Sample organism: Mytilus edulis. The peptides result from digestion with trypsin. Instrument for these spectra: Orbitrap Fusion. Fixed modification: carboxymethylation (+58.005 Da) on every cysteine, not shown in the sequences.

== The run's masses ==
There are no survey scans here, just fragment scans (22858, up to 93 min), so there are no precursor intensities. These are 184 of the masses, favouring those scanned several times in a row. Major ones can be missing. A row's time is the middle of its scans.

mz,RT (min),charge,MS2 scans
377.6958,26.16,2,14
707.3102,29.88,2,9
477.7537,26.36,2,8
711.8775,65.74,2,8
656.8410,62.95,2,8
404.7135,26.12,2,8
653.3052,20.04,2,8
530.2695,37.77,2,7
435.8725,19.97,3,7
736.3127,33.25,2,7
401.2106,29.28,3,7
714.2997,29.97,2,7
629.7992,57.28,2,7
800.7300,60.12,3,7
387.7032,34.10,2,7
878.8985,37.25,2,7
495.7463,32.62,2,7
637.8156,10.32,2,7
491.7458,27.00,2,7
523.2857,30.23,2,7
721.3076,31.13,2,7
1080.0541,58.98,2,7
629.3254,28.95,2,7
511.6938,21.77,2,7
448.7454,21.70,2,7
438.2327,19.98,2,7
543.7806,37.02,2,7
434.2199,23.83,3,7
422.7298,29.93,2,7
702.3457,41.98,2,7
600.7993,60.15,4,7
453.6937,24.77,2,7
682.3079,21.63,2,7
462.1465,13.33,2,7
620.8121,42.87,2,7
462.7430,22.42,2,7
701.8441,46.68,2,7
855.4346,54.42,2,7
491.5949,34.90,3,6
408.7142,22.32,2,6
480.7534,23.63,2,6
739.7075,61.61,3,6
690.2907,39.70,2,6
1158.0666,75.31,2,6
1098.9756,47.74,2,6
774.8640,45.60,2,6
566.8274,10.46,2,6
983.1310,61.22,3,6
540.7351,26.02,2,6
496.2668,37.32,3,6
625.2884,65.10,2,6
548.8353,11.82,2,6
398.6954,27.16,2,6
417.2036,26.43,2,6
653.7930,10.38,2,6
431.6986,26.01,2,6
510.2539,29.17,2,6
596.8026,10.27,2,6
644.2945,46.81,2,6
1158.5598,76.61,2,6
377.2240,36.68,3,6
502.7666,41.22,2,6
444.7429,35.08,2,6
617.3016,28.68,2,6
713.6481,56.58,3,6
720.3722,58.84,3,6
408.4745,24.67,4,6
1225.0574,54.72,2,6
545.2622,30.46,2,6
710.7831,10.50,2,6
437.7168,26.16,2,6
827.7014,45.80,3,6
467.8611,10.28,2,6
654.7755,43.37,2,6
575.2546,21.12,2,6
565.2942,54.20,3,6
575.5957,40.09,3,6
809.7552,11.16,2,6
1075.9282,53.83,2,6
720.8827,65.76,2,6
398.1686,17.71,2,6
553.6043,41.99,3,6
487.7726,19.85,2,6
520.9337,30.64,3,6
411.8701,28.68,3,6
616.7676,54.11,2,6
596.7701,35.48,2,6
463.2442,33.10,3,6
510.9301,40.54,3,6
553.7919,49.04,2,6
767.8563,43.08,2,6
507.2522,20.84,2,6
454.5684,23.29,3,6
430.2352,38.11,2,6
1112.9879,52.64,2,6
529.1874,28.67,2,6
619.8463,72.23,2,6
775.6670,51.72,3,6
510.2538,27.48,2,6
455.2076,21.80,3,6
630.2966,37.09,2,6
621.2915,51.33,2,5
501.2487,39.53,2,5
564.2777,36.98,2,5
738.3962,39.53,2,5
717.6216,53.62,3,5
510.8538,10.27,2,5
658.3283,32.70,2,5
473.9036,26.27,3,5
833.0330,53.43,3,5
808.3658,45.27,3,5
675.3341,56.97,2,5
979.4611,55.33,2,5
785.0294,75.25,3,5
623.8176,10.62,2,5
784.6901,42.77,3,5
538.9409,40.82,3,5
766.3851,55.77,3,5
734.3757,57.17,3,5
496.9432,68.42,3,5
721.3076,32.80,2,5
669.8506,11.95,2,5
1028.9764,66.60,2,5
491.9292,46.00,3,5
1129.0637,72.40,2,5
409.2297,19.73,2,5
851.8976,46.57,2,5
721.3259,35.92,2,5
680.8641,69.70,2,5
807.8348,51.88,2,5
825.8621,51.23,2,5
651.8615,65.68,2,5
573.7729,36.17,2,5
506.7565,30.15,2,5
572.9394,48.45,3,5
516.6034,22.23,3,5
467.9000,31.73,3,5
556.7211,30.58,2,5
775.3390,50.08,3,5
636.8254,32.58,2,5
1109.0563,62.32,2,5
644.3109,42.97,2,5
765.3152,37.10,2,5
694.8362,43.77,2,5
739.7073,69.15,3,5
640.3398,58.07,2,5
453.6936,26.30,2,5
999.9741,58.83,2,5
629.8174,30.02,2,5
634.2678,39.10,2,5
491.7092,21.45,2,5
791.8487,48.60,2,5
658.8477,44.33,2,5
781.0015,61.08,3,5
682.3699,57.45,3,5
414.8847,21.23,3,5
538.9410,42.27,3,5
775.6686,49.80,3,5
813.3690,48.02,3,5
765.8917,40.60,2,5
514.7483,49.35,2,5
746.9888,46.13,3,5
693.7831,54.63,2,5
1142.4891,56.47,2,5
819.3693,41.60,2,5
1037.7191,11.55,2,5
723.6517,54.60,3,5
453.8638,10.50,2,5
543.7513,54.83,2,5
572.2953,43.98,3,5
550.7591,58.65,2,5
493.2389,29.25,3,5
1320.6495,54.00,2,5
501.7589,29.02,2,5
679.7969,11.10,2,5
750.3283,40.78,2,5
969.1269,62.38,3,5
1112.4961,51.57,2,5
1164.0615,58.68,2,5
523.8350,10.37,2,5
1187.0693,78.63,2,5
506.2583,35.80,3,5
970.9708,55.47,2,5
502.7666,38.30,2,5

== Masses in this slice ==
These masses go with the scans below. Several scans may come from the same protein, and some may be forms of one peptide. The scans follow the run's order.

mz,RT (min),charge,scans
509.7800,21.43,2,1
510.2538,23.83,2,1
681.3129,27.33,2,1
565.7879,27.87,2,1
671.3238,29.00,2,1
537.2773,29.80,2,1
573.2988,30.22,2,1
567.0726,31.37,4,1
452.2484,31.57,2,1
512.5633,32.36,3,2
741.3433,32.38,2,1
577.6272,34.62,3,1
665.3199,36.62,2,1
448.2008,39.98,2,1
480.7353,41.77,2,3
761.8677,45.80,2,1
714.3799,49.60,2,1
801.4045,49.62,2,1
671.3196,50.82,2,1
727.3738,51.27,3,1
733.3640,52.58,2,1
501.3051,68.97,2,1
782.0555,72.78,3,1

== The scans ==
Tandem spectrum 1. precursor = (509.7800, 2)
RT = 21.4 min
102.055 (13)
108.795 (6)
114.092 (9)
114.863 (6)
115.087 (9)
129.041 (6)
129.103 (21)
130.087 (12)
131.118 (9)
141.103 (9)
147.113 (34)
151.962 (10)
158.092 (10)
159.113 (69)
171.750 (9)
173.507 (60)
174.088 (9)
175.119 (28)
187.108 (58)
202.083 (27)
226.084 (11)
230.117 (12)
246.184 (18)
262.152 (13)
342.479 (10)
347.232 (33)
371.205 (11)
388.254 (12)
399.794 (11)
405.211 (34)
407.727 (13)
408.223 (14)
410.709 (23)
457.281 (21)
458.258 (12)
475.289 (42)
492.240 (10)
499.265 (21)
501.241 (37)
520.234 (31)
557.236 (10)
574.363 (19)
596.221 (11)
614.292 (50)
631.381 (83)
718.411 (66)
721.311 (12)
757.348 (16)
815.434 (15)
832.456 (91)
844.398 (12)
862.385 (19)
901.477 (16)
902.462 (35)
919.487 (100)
Putative peptide: VSNSGVQTVK, firm
Fragment annotation: {"919.487": "y9", "832.456": "y8", "631.381": "y6", "159.113": "a2", "718.411": "y7", "187.108": "b2", "475.289": "y4", "902.462": "y9-NH3", "147.113": "y1", "347.232": "y3", "202.083": "int(SN)", "129.103": "y1-H2O", "457.281": "y4-H2O", "574.363": "y5", "246.184": "y2", "901.477": "y9-H2O", "815.434": "y8-NH3", "408.223": "y8-NH3++", "407.727": "y8-H2O++", "458.258": "y4-NH3", "230.117": "int(QT)", "130.087": "y1-NH3", "174.088": "int(SN-CO)"}

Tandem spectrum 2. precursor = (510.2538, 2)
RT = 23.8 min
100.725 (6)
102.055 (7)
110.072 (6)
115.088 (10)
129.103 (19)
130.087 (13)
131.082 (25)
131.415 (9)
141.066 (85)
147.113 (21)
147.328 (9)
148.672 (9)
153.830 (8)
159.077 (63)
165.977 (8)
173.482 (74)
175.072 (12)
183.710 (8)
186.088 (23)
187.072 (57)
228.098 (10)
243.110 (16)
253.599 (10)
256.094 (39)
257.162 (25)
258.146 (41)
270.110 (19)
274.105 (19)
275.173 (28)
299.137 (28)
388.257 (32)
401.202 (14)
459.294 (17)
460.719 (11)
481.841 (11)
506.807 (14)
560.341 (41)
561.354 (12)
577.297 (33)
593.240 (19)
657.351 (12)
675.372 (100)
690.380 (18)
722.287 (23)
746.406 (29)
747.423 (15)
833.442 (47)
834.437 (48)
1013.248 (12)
Putative peptide: ADSADTALQK, firm
Fragment annotation: {"675.372": "y6", "159.077": "a2", "187.072": "b2", "833.442": "y8", "560.341": "y5", "258.146": "y2-NH3", "256.094": "b3-H2O", "388.257": "y3", "746.406": "y7", "275.173": "y2", "257.162": "y2-H2O", "147.113": "y1", "274.105": "b3", "129.103": "y1-H2O", "459.294": "y4", "401.202": "int(DTAL)", "130.087": "y1-NH3", "657.351": "y6-H2O"}

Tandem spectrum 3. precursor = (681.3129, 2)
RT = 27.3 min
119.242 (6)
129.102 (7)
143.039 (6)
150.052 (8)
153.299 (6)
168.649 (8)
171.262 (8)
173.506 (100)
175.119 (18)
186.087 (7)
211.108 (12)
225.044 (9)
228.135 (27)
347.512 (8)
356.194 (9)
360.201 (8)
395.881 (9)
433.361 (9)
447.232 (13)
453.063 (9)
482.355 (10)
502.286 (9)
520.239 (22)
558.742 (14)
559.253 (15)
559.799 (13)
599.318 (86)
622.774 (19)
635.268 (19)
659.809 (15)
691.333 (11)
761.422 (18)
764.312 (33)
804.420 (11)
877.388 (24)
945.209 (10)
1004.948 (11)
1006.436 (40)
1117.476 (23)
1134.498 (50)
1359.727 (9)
Putative peptide: VQQELEDSEER, firm
Fragment annotation: {"1134.498": "y9", "1006.436": "y8", "764.312": "y6", "228.135": "b2", "877.388": "y7", "1117.476": "y9-NH3", "520.239": "y4", "635.268": "y5", "622.774": "y10-H2O++", "175.119": "y1", "558.742": "y9-H2O++", "211.108": "b2-NH3", "356.194": "b3"}

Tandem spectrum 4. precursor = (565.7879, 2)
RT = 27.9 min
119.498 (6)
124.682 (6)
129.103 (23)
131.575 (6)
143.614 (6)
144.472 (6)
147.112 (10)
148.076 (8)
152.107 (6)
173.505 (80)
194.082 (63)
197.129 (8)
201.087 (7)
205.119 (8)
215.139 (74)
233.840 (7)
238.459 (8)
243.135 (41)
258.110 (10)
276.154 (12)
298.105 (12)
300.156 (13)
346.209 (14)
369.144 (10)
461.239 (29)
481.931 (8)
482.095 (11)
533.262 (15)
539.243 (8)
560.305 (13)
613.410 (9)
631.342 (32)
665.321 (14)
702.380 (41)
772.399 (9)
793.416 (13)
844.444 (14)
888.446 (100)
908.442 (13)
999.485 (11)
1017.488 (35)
Putative peptide: IEGEAAVDQAK, firm
Fragment annotation: {"888.446": "y9", "215.139": "a2", "702.380": "y7", "243.135": "b2", "1017.488": "y10", "631.342": "y6", "461.239": "y4", "129.103": "y1-H2O", "346.209": "y3", "560.305": "y5", "300.156": "b3", "999.485": "y10-H2O", "147.112": "y1", "258.110": "int(GEA)", "201.087": "int(EA)"}

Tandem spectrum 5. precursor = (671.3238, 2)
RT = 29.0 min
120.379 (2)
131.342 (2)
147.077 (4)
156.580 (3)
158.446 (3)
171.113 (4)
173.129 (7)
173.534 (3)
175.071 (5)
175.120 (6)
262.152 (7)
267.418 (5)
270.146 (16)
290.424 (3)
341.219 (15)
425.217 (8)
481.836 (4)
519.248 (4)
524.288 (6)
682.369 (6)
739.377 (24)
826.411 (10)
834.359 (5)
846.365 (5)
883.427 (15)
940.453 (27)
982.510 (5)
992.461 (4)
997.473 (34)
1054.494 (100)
Putative peptide: SSIGGGGSGGTVYSR, firm
Fragment annotation: {"1054.494": "y12", "997.473": "y11", "940.453": "y10", "739.377": "y7", "270.146": "b3-H2O", "883.427": "y9", "826.411": "y8", "425.217": "y3", "262.152": "y2", "524.288": "y4", "175.120": "y1", "175.071": "b2", "147.077": "a2", "171.113": "int(IG)"}

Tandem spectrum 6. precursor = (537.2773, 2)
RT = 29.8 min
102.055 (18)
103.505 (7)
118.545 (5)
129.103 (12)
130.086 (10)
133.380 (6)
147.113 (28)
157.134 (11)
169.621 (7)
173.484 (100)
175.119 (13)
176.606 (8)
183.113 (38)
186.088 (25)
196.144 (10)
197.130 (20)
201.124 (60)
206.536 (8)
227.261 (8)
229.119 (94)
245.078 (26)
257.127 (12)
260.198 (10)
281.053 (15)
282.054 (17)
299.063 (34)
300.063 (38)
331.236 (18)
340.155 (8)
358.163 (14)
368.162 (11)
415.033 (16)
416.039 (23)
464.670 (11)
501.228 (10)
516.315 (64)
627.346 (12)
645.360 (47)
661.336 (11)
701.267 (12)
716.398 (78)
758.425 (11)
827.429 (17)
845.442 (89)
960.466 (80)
Putative peptide: LDEAEGQALK, firm
Fragment annotation: {"229.119": "b2", "845.442": "y8", "960.466": "y9", "716.398": "y7", "516.315": "y5", "201.124": "a2", "645.360": "y6", "147.113": "y1", "245.078": "int(DE)", "186.088": "int(GQ)", "331.236": "y3", "102.055": "immonium E", "827.429": "y8-H2O", "358.163": "b3", "129.103": "y1-H2O", "257.127": "int(GQA)", "627.346": "y6-H2O", "260.198": "y2", "130.086": "y1-NH3", "340.155": "b3-H2O"}

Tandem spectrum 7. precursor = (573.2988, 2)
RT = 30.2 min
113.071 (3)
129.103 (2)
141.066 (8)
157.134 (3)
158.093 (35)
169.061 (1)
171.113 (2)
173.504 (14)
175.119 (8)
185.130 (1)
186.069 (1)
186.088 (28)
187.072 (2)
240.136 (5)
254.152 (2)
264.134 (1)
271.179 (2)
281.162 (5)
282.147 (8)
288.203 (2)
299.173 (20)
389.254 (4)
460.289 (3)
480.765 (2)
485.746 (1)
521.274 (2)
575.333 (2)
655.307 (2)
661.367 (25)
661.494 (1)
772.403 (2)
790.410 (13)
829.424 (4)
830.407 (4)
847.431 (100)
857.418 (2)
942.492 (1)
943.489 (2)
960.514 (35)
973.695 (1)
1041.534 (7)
Putative peptide: NALGESNATIR, firm
Fragment annotation: {"847.431": "y8", "960.514": "y9", "158.093": "a2", "186.088": "b2", "661.367": "y6", "299.173": "b3", "790.410": "y7", "175.119": "y1", "282.147": "b3-NH3", "281.162": "b3-H2O", "830.407": "y8-NH3", "829.424": "y8-H2O", "389.254": "y3", "460.289": "y4", "157.134": "int(AL-CO)", "171.113": "int(LG)", "288.203": "y2", "187.072": "int(GE)", "480.765": "y9++", "772.403": "y7-H2O", "271.179": "a3", "943.489": "y9-NH3", "185.130": "int(AL)", "169.061": "b2-NH3"}

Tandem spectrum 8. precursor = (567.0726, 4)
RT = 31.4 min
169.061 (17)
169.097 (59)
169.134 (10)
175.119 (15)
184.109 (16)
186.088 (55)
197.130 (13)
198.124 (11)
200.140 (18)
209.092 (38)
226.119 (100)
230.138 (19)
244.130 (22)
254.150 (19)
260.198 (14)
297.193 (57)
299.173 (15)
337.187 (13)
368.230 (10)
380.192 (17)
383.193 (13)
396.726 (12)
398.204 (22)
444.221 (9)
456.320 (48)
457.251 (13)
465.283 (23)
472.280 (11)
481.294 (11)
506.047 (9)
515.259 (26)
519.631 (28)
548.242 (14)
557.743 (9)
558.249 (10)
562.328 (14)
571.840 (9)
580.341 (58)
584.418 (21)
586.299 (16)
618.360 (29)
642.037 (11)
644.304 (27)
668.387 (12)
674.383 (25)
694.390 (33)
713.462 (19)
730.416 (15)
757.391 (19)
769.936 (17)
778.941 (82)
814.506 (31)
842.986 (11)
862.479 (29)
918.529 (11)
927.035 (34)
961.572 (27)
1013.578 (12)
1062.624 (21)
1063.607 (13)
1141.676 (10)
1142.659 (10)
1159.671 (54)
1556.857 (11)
Putative peptide: DKPAPAKPAGTAPTFTEKPVIK picked at isotope +1, firm
Fragment annotation: {"226.119": "b2-H2O", "778.941": "y15++", "169.097": "int(PA)", "580.341": "y10++", "297.193": "int(KPA)", "1159.671": "y10", "456.320": "y4", "927.035": "y18++", "814.506": "y7", "618.360": "y18+++", "519.631": "y15+++", "961.572": "y8", "674.383": "y20+++", "465.283": "int(PAPAK)", "398.204": "int(PAGTA)", "244.130": "b2", "584.418": "y5", "1062.624": "y9", "713.462": "y6", "200.140": "int(AK)", "769.936": "y15-H2O++", "730.416": "y14++", "562.328": "y16+++", "260.198": "y2", "197.130": "int(PV)", "337.187": "int(PAPA)", "472.280": "y8-H2O++", "918.529": "y18-NH3++", "481.294": "y8++", "642.037": "y19+++", "1556.857": "y15", "842.986": "y16++", "368.230": "int(APAK)", "1142.659": "y10-NH3", "1141.676": "y10-H2O", "169.134": "int(PV-CO)", "506.047": "y20++++"}

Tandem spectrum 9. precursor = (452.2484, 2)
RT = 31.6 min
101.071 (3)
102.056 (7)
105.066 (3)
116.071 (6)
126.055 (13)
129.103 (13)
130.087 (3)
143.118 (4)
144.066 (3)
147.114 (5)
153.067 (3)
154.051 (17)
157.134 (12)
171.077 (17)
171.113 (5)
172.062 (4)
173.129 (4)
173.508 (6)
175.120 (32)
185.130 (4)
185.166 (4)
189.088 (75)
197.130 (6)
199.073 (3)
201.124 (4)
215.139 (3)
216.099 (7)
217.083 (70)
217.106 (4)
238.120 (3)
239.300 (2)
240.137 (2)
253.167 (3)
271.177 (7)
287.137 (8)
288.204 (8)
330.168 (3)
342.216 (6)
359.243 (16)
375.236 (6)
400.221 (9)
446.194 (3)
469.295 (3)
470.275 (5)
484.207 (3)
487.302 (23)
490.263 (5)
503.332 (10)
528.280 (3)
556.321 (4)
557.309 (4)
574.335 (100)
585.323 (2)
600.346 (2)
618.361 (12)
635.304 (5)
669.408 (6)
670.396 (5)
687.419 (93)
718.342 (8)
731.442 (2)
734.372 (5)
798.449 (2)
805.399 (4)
Putative peptide: SELSQAIR, firm
Fragment annotation: {"574.335": "y5", "687.419": "y6", "189.088": "a2", "217.083": "b2", "175.120": "y1", "487.302": "y4", "359.243": "y3", "157.134": "int(AI-CO)", "400.221": "y7-NH3++", "288.204": "y2", "287.137": "int(SQA)", "216.099": "int(SQ)", "102.056": "immonium E", "271.177": "y2-NH3", "342.216": "y3-NH3", "669.408": "y6-H2O", "670.396": "y6-NH3", "470.275": "y4-NH3", "556.321": "y5-H2O", "173.129": "int(LS-CO)", "201.124": "int(LS)", "557.309": "y5-NH3", "185.130": "int(AI)", "101.071": "immonium Q", "330.168": "b3", "199.073": "b2-H2O", "798.449": "y7-H2O"}

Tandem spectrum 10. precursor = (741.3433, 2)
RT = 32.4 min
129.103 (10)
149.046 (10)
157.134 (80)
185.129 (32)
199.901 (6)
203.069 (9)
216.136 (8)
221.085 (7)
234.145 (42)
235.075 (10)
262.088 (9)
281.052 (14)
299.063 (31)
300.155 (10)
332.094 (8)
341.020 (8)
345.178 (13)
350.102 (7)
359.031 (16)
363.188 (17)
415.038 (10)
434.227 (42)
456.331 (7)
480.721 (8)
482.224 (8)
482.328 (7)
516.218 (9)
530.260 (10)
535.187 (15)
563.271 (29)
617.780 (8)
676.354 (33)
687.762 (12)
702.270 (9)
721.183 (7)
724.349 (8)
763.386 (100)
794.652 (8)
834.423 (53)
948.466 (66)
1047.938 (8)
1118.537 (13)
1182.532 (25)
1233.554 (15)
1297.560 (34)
Putative peptide: ALDSM[Oxidation]NASLEAESK, firm
Fragment annotation: {"763.386": "y7", "157.134": "a2", "948.466": "y9", "834.423": "y8", "434.227": "y4", "234.145": "y2", "1297.560": "y12", "676.354": "y6", "185.129": "b2", "563.271": "y5", "1182.532": "y11", "363.188": "y3", "345.178": "y3-H2O", "1118.537": "y11-CH4SO", "235.075": "int(SM[Oxidation])", "300.155": "b3", "129.103": "y1-H2O", "203.069": "int(DS)", "516.218": "b5-H2O", "262.088": "int(M[Oxidation]N)", "332.094": "int(DSM[Oxidation]-H2O)", "216.136": "y2-H2O", "350.102": "int(DSM[Oxidation])"}

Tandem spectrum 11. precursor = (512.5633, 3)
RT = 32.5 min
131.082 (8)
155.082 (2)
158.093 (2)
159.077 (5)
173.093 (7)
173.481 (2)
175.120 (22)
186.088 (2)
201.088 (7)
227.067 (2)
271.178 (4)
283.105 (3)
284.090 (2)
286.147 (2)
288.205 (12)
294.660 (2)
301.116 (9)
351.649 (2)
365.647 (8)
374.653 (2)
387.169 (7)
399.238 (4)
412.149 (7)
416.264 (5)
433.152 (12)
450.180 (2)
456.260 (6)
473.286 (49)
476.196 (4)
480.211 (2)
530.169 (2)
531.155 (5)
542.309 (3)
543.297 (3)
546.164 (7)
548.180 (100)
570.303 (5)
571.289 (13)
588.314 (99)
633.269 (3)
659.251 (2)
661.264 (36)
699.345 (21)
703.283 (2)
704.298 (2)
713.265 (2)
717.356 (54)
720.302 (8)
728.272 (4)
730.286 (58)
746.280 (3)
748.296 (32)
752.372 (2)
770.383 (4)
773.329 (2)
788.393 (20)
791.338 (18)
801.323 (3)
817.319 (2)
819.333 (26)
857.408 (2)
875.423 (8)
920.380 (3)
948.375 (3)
Putative peptide: CSDIRDAEINGER, speculative; alternatively CSDIDRAEINGER, speculative
Two adjacent residues could be the other way round.
Fragment annotation for the first candidate: {"588.314": "y5", "730.286": "b6-H2O", "717.356": "y6", "748.296": "b6", "819.333": "b7", "175.120": "y1", "699.345": "y6-H2O", "788.393": "y7", "791.338": "a7", "571.289": "y5-NH3", "301.116": "int(NGE)", "720.302": "a6", "365.647": "b6-H2O++", "173.093": "int(AE-CO)", "201.088": "int(AE)", "456.260": "int(IRDA)", "570.303": "y5-H2O", "770.383": "y7-H2O", "801.323": "b7-H2O", "283.105": "int(NGE-H2O)", "948.375": "b8", "920.380": "a8", "633.269": "b5", "374.653": "b6++", "294.660": "y5++", "158.093": "y1-NH3"}

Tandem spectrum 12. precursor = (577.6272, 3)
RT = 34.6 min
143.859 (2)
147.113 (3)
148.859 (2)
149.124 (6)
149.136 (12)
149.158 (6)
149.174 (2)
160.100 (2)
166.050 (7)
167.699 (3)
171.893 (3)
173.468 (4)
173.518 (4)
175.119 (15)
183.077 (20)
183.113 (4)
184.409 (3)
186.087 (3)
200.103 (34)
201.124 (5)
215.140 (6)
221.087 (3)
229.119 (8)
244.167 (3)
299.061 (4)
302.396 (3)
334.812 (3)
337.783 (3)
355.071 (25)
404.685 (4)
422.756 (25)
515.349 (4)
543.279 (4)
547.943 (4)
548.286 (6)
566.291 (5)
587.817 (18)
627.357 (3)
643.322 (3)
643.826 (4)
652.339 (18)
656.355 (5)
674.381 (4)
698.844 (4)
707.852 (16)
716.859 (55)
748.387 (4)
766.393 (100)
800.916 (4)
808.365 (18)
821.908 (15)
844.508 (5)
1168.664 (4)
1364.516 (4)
Putative peptide: AQVEESQDSIEALRR, firm
Fragment annotation: {"766.393": "y13++", "716.859": "y12++", "200.103": "b2", "422.756": "y7++", "183.077": "b2-NH3", "587.817": "y10++", "652.339": "y11++", "707.852": "y12-H2O++", "821.908": "y14-NH3++", "175.119": "y1", "229.119": "int(VE)", "844.508": "y7", "201.124": "int(SI)", "643.826": "y11-NH3++", "183.113": "int(SI-H2O)", "515.349": "y4", "627.357": "y5-NH3"}

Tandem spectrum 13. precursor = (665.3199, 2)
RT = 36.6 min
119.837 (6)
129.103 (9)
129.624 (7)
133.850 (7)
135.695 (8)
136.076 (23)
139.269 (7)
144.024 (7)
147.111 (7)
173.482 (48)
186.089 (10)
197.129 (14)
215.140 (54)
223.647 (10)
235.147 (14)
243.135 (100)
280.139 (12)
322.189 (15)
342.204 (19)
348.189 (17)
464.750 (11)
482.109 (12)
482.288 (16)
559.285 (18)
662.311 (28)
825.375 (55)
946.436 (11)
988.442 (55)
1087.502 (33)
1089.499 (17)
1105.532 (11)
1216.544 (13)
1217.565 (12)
Putative peptide: IEVYYNEASGGK, firm
Fragment annotation: {"243.135": "b2", "825.375": "y8", "988.442": "y9", "215.140": "a2", "1087.502": "y10", "662.311": "y7", "136.076": "immonium Y", "342.204": "b3", "348.189": "y4", "1216.544": "y11", "129.103": "y1-H2O", "147.111": "y1"}

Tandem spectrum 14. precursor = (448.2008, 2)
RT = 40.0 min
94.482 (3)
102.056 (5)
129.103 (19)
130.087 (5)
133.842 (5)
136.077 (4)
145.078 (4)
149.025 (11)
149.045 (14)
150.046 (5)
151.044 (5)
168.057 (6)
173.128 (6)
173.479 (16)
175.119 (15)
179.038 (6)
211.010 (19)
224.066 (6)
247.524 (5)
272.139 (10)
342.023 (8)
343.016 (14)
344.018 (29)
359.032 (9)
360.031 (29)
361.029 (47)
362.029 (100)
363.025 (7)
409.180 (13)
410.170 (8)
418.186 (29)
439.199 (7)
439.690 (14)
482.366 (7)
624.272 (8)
Putative peptide: not identified

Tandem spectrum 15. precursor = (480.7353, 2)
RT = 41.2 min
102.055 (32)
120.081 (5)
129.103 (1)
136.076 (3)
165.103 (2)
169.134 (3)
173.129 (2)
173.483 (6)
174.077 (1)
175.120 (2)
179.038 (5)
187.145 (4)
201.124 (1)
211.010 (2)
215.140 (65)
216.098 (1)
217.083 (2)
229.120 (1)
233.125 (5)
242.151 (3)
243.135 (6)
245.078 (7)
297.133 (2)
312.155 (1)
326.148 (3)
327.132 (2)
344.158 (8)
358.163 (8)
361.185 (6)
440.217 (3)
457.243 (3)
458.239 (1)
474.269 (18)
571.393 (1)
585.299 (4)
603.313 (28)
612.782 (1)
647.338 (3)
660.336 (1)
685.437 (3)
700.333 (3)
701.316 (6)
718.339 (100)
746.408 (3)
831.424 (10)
Putative peptide: ELDELADR, firm
Fragment annotation: {"718.339": "y6", "215.140": "a2", "102.055": "a1", "603.313": "y5", "474.269": "y4", "831.424": "y7", "358.163": "b3", "344.158": "y3-NH3", "245.078": "int(DE)", "361.185": "y3", "243.135": "b2", "701.316": "y6-NH3", "585.299": "y5-H2O", "457.243": "y4-NH3", "700.333": "y6-H2O", "175.120": "y1", "217.083": "int(DE-CO)", "201.124": "int(LD-CO)", "229.120": "int(LD)"}

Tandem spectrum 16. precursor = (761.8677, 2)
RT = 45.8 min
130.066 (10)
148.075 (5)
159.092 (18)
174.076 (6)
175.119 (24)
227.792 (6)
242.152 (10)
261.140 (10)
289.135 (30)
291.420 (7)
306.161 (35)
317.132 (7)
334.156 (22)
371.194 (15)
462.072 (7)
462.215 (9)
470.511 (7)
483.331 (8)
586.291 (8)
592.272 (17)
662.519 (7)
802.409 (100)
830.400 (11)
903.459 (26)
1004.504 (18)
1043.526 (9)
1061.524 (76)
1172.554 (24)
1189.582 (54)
Putative peptide: WFQGTTPLSQSDR, firm
Fragment annotation: {"802.409": "y7", "1061.524": "y10", "1189.582": "y11", "306.161": "a2", "903.459": "y8", "175.119": "y1", "1172.554": "y11-NH3", "334.156": "b2", "1004.504": "y9", "159.092": "immonium W", "592.272": "y5", "1043.526": "y10-H2O", "462.215": "b3", "586.291": "y11-H2O++"}

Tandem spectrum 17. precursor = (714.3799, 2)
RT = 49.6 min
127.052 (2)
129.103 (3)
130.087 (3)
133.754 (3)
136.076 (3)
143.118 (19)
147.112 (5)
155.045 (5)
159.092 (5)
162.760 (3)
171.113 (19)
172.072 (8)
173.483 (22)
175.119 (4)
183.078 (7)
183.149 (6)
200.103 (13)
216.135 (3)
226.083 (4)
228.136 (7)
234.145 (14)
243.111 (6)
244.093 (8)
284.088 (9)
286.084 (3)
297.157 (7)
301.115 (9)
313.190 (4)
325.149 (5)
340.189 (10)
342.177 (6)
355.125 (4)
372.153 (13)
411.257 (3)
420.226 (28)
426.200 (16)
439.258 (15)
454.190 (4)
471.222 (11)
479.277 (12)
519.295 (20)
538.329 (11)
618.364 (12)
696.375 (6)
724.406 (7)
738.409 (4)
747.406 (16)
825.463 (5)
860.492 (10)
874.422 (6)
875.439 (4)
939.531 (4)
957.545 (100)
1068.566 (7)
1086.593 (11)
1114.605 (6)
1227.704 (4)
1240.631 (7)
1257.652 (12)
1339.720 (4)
Putative peptide: VAGNEPIEVVWSK, firm
Fragment annotation: {"957.545": "y8", "420.226": "y3", "519.295": "y4", "143.118": "a2", "171.113": "b2", "747.406": "y6", "439.258": "int(PIEV)", "234.145": "y2", "372.153": "int(AGNE)", "618.364": "y5", "479.277": "y8++", "1257.652": "y11", "471.222": "b5", "1086.593": "y9", "538.329": "int(PIEVV)", "340.189": "int(EPI)", "860.492": "y7", "301.115": "int(GNE)", "172.072": "int(GN)", "244.093": "int(NE)", "1240.631": "y11-NH3", "724.406": "int(PIEVVW)", "228.136": "b3", "342.177": "b4", "243.111": "int(AGN)", "147.112": "y1", "159.092": "immonium W", "325.149": "b4-NH3", "939.531": "y8-H2O", "226.083": "int(NE-H2O)", "216.135": "y2-H2O", "129.103": "y1-H2O", "130.087": "y1-NH3"}

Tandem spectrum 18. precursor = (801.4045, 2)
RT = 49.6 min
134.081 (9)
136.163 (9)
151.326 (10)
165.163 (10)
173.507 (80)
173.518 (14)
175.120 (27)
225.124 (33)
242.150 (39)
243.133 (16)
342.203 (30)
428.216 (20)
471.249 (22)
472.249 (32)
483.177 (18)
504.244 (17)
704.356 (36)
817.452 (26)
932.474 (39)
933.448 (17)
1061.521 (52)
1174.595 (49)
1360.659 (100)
Putative peptide: LQGELEDISIEAER, firm
Fragment annotation: {"1360.659": "y12", "1061.521": "y9", "1174.595": "y10", "932.474": "y8", "242.150": "b2", "704.356": "y6", "225.124": "b2-NH3", "175.120": "y1", "817.452": "y7", "471.249": "int(LEDI)", "428.216": "b4", "504.244": "y4", "243.133": "int(EL)"}

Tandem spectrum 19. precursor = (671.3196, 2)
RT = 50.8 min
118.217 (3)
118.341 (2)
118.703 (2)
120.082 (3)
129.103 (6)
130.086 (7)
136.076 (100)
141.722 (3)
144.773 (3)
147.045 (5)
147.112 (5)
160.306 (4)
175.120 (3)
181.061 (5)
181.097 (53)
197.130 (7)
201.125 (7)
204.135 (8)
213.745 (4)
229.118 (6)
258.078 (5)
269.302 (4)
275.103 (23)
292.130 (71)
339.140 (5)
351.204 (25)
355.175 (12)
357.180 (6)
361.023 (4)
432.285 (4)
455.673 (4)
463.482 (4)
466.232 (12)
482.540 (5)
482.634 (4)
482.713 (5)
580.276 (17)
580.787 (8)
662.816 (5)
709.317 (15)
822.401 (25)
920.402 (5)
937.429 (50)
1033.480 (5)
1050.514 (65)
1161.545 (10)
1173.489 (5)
Putative peptide: YQIDLENDFGK, firm
Fragment annotation: {"136.076": "immonium Y", "292.130": "b2", "1050.514": "y9", "937.429": "y8", "351.204": "y3", "822.401": "y7", "275.103": "b2-NH3", "580.276": "y5", "709.317": "y6", "466.232": "y4", "1161.545": "y10-NH3", "204.135": "y2", "580.787": "y10-H2O++", "201.125": "int(ID-CO)", "130.086": "y1-NH3", "129.103": "y1-H2O", "229.118": "int(ID)", "357.180": "int(QID)", "920.402": "y8-NH3", "1033.480": "y9-NH3", "147.112": "y1", "120.082": "immonium F"}

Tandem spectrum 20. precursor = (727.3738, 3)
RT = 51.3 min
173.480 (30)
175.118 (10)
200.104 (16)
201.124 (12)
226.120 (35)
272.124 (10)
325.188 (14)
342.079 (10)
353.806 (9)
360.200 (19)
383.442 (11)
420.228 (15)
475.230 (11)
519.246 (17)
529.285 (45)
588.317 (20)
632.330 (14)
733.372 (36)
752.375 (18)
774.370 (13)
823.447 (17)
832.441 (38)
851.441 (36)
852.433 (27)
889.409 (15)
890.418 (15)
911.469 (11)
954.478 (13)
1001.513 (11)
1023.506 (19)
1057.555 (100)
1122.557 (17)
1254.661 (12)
Putative peptide: AAEPPPQFQGVPQVTLEEGGK picked at isotope +1, good
Fragment annotation: {"1057.555": "y10", "529.285": "y10++", "832.441": "y8", "733.372": "y7", "226.120": "int(PQ)", "1023.506": "b10", "519.246": "y5", "1122.557": "b11", "420.228": "int(PPPQ)", "632.330": "y6", "325.188": "int(VPQ)", "954.478": "y18++", "201.124": "int(VT)", "272.124": "b3"}

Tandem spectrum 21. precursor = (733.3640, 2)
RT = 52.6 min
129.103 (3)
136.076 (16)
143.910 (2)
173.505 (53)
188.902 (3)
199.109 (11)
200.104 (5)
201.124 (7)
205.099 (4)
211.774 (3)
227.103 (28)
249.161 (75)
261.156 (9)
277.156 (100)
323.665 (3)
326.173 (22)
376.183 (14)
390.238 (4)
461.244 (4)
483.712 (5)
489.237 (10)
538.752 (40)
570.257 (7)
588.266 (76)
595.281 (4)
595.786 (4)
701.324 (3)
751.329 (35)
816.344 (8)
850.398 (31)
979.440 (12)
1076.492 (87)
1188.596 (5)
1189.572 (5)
Putative peptide: LYIPEVYPDDGGK, firm
Fragment annotation: {"277.156": "b2", "1076.492": "y10", "588.266": "y6", "249.161": "a2", "538.752": "y10++", "751.329": "y7", "850.398": "y8", "227.103": "int(PE)", "326.173": "int(PEV)", "136.076": "immonium Y", "376.183": "y4", "979.440": "y9", "199.109": "int(PE-CO)", "489.237": "int(PEVY)", "261.156": "y3", "570.257": "y6-H2O", "1189.572": "y11", "390.238": "b3", "129.103": "y1-H2O"}

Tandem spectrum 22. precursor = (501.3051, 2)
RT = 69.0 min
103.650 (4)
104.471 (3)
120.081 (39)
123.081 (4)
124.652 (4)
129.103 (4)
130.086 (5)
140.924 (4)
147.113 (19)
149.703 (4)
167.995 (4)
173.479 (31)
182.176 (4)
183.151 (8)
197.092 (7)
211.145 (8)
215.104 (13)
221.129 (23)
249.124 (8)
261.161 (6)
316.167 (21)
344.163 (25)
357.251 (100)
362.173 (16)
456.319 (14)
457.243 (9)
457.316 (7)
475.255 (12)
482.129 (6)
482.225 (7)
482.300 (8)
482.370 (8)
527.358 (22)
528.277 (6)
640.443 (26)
Putative peptide: [Acetyl]-ATFLAVPLK, firm
Fragment annotation: {"357.251": "y3", "120.081": "immonium F", "640.443": "y6", "344.163": "b3-H2O", "221.129": "int(TF-CO)", "527.358": "y5", "147.113": "y1", "362.173": "b3", "456.319": "y4", "215.104": "b2", "475.255": "b4", "457.243": "b4-H2O", "249.124": "int(TF)", "211.145": "int(PL)", "183.151": "int(PL-CO)", "197.092": "b2-H2O", "261.161": "int(FL)", "528.277": "b5-H2O", "130.086": "y1-NH3", "129.103": "y1-H2O"}

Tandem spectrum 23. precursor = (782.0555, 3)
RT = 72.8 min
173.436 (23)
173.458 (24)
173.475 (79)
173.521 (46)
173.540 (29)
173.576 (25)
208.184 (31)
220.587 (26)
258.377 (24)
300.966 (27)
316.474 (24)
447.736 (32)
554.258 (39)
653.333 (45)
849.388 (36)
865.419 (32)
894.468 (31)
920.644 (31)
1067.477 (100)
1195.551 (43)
Putative peptide: not identified

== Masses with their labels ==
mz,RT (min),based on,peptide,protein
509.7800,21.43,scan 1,VSNSGVQTVK,Uncharacterized protein (A0A8S3TQ41)
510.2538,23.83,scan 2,ADSADTALQK,MYH6_7 (A0A8S3SYT5)
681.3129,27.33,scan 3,VQQELEDSEER,MYH6_7 (A0A8S3SYT5)
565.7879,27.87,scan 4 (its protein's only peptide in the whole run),IEGEAAVDQAK,Major vault protein (A0A8S3PSE1) (rests on one peptide)
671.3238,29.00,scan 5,SSIGGGGSGGTVYSR,Uncharacterized protein (A0A8S3TQ41)
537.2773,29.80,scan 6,LDEAEGQALK,MYH6_7 (A0A8S3SYT5)
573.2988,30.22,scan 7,NALGESNATIR,Twitchin (A0A8S3Q6B2)
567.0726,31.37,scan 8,DKPAPAKPAGTAPTFTEKPVIK picked at isotope +1,Twitchin (A0A8S3Q6B2)
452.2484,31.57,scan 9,SELSQAIR,Uncharacterized protein (A0A8S3TQ41)
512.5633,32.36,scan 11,CSDIRDAEINGER (only a guess),-
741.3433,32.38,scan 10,ALDSM[Oxidation]NASLEAESK,MYH6_7 (A0A8S3SYT5)
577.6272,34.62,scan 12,AQVEESQDSIEALRR,MYH6_7 (A0A8S3SYT5)
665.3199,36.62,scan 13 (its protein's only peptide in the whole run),IEVYYNEASGGK,Tubulin beta chain (A0A8S3QAI2) (rests on one peptide)
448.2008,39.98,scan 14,unlabelled,-
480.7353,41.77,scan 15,ELDELADR,MYH6_7 (A0A8S3SYT5)
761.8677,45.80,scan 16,WFQGTTPLSQSDR,Twitchin (A0A8S3Q6B2)
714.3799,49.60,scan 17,VAGNEPIEVVWSK,Twitchin (A0A8S3Q6B2)
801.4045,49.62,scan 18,LQGELEDISIEAER,MYH6_7 (A0A8S3SYT5)
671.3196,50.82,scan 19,YQIDLENDFGK,Twitchin (A0A8S3Q6B2)
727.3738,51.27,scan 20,AAEPPPQFQGVPQVTLEEGGK picked at isotope +1,Twitchin (A0A8S3Q6B2)
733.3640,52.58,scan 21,LYIPEVYPDDGGK,Twitchin (A0A8S3Q6B2)
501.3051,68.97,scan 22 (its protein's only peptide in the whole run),[Acetyl]-ATFLAVPLK,PDCD6IP (A0A8S3RX11) (rests on one peptide)
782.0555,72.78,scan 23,unlabelled,-

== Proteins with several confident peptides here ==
- Scans 1, 5 and 9: 3 peptides of Uncharacterized protein (MEDL_48358, A0A8S3TQ41). These scans cover residues 55-69, 92-101 and 312-319 of its 1320 residues.
- Scans 2, 3, 6, 10, 12, 15 and 18: 7 peptides of MYH6_7 (MEDL_36671, A0A8S3SYT5). These scans cover residues 1119-1126, 1398-1411, 1463-1477, 1570-1583, 1774-1783 and 1876-1896 of its 1920 residues.
- Scans 7, 8, 16, 17, 19, 20 and 21: 7 peptides of Twitchin (MEDL_6078, A0A8S3Q6B2). These scans cover residues 42-54, 206-216, 455-476, 518-538, 655-667 and 689-712 of its 1132 residues.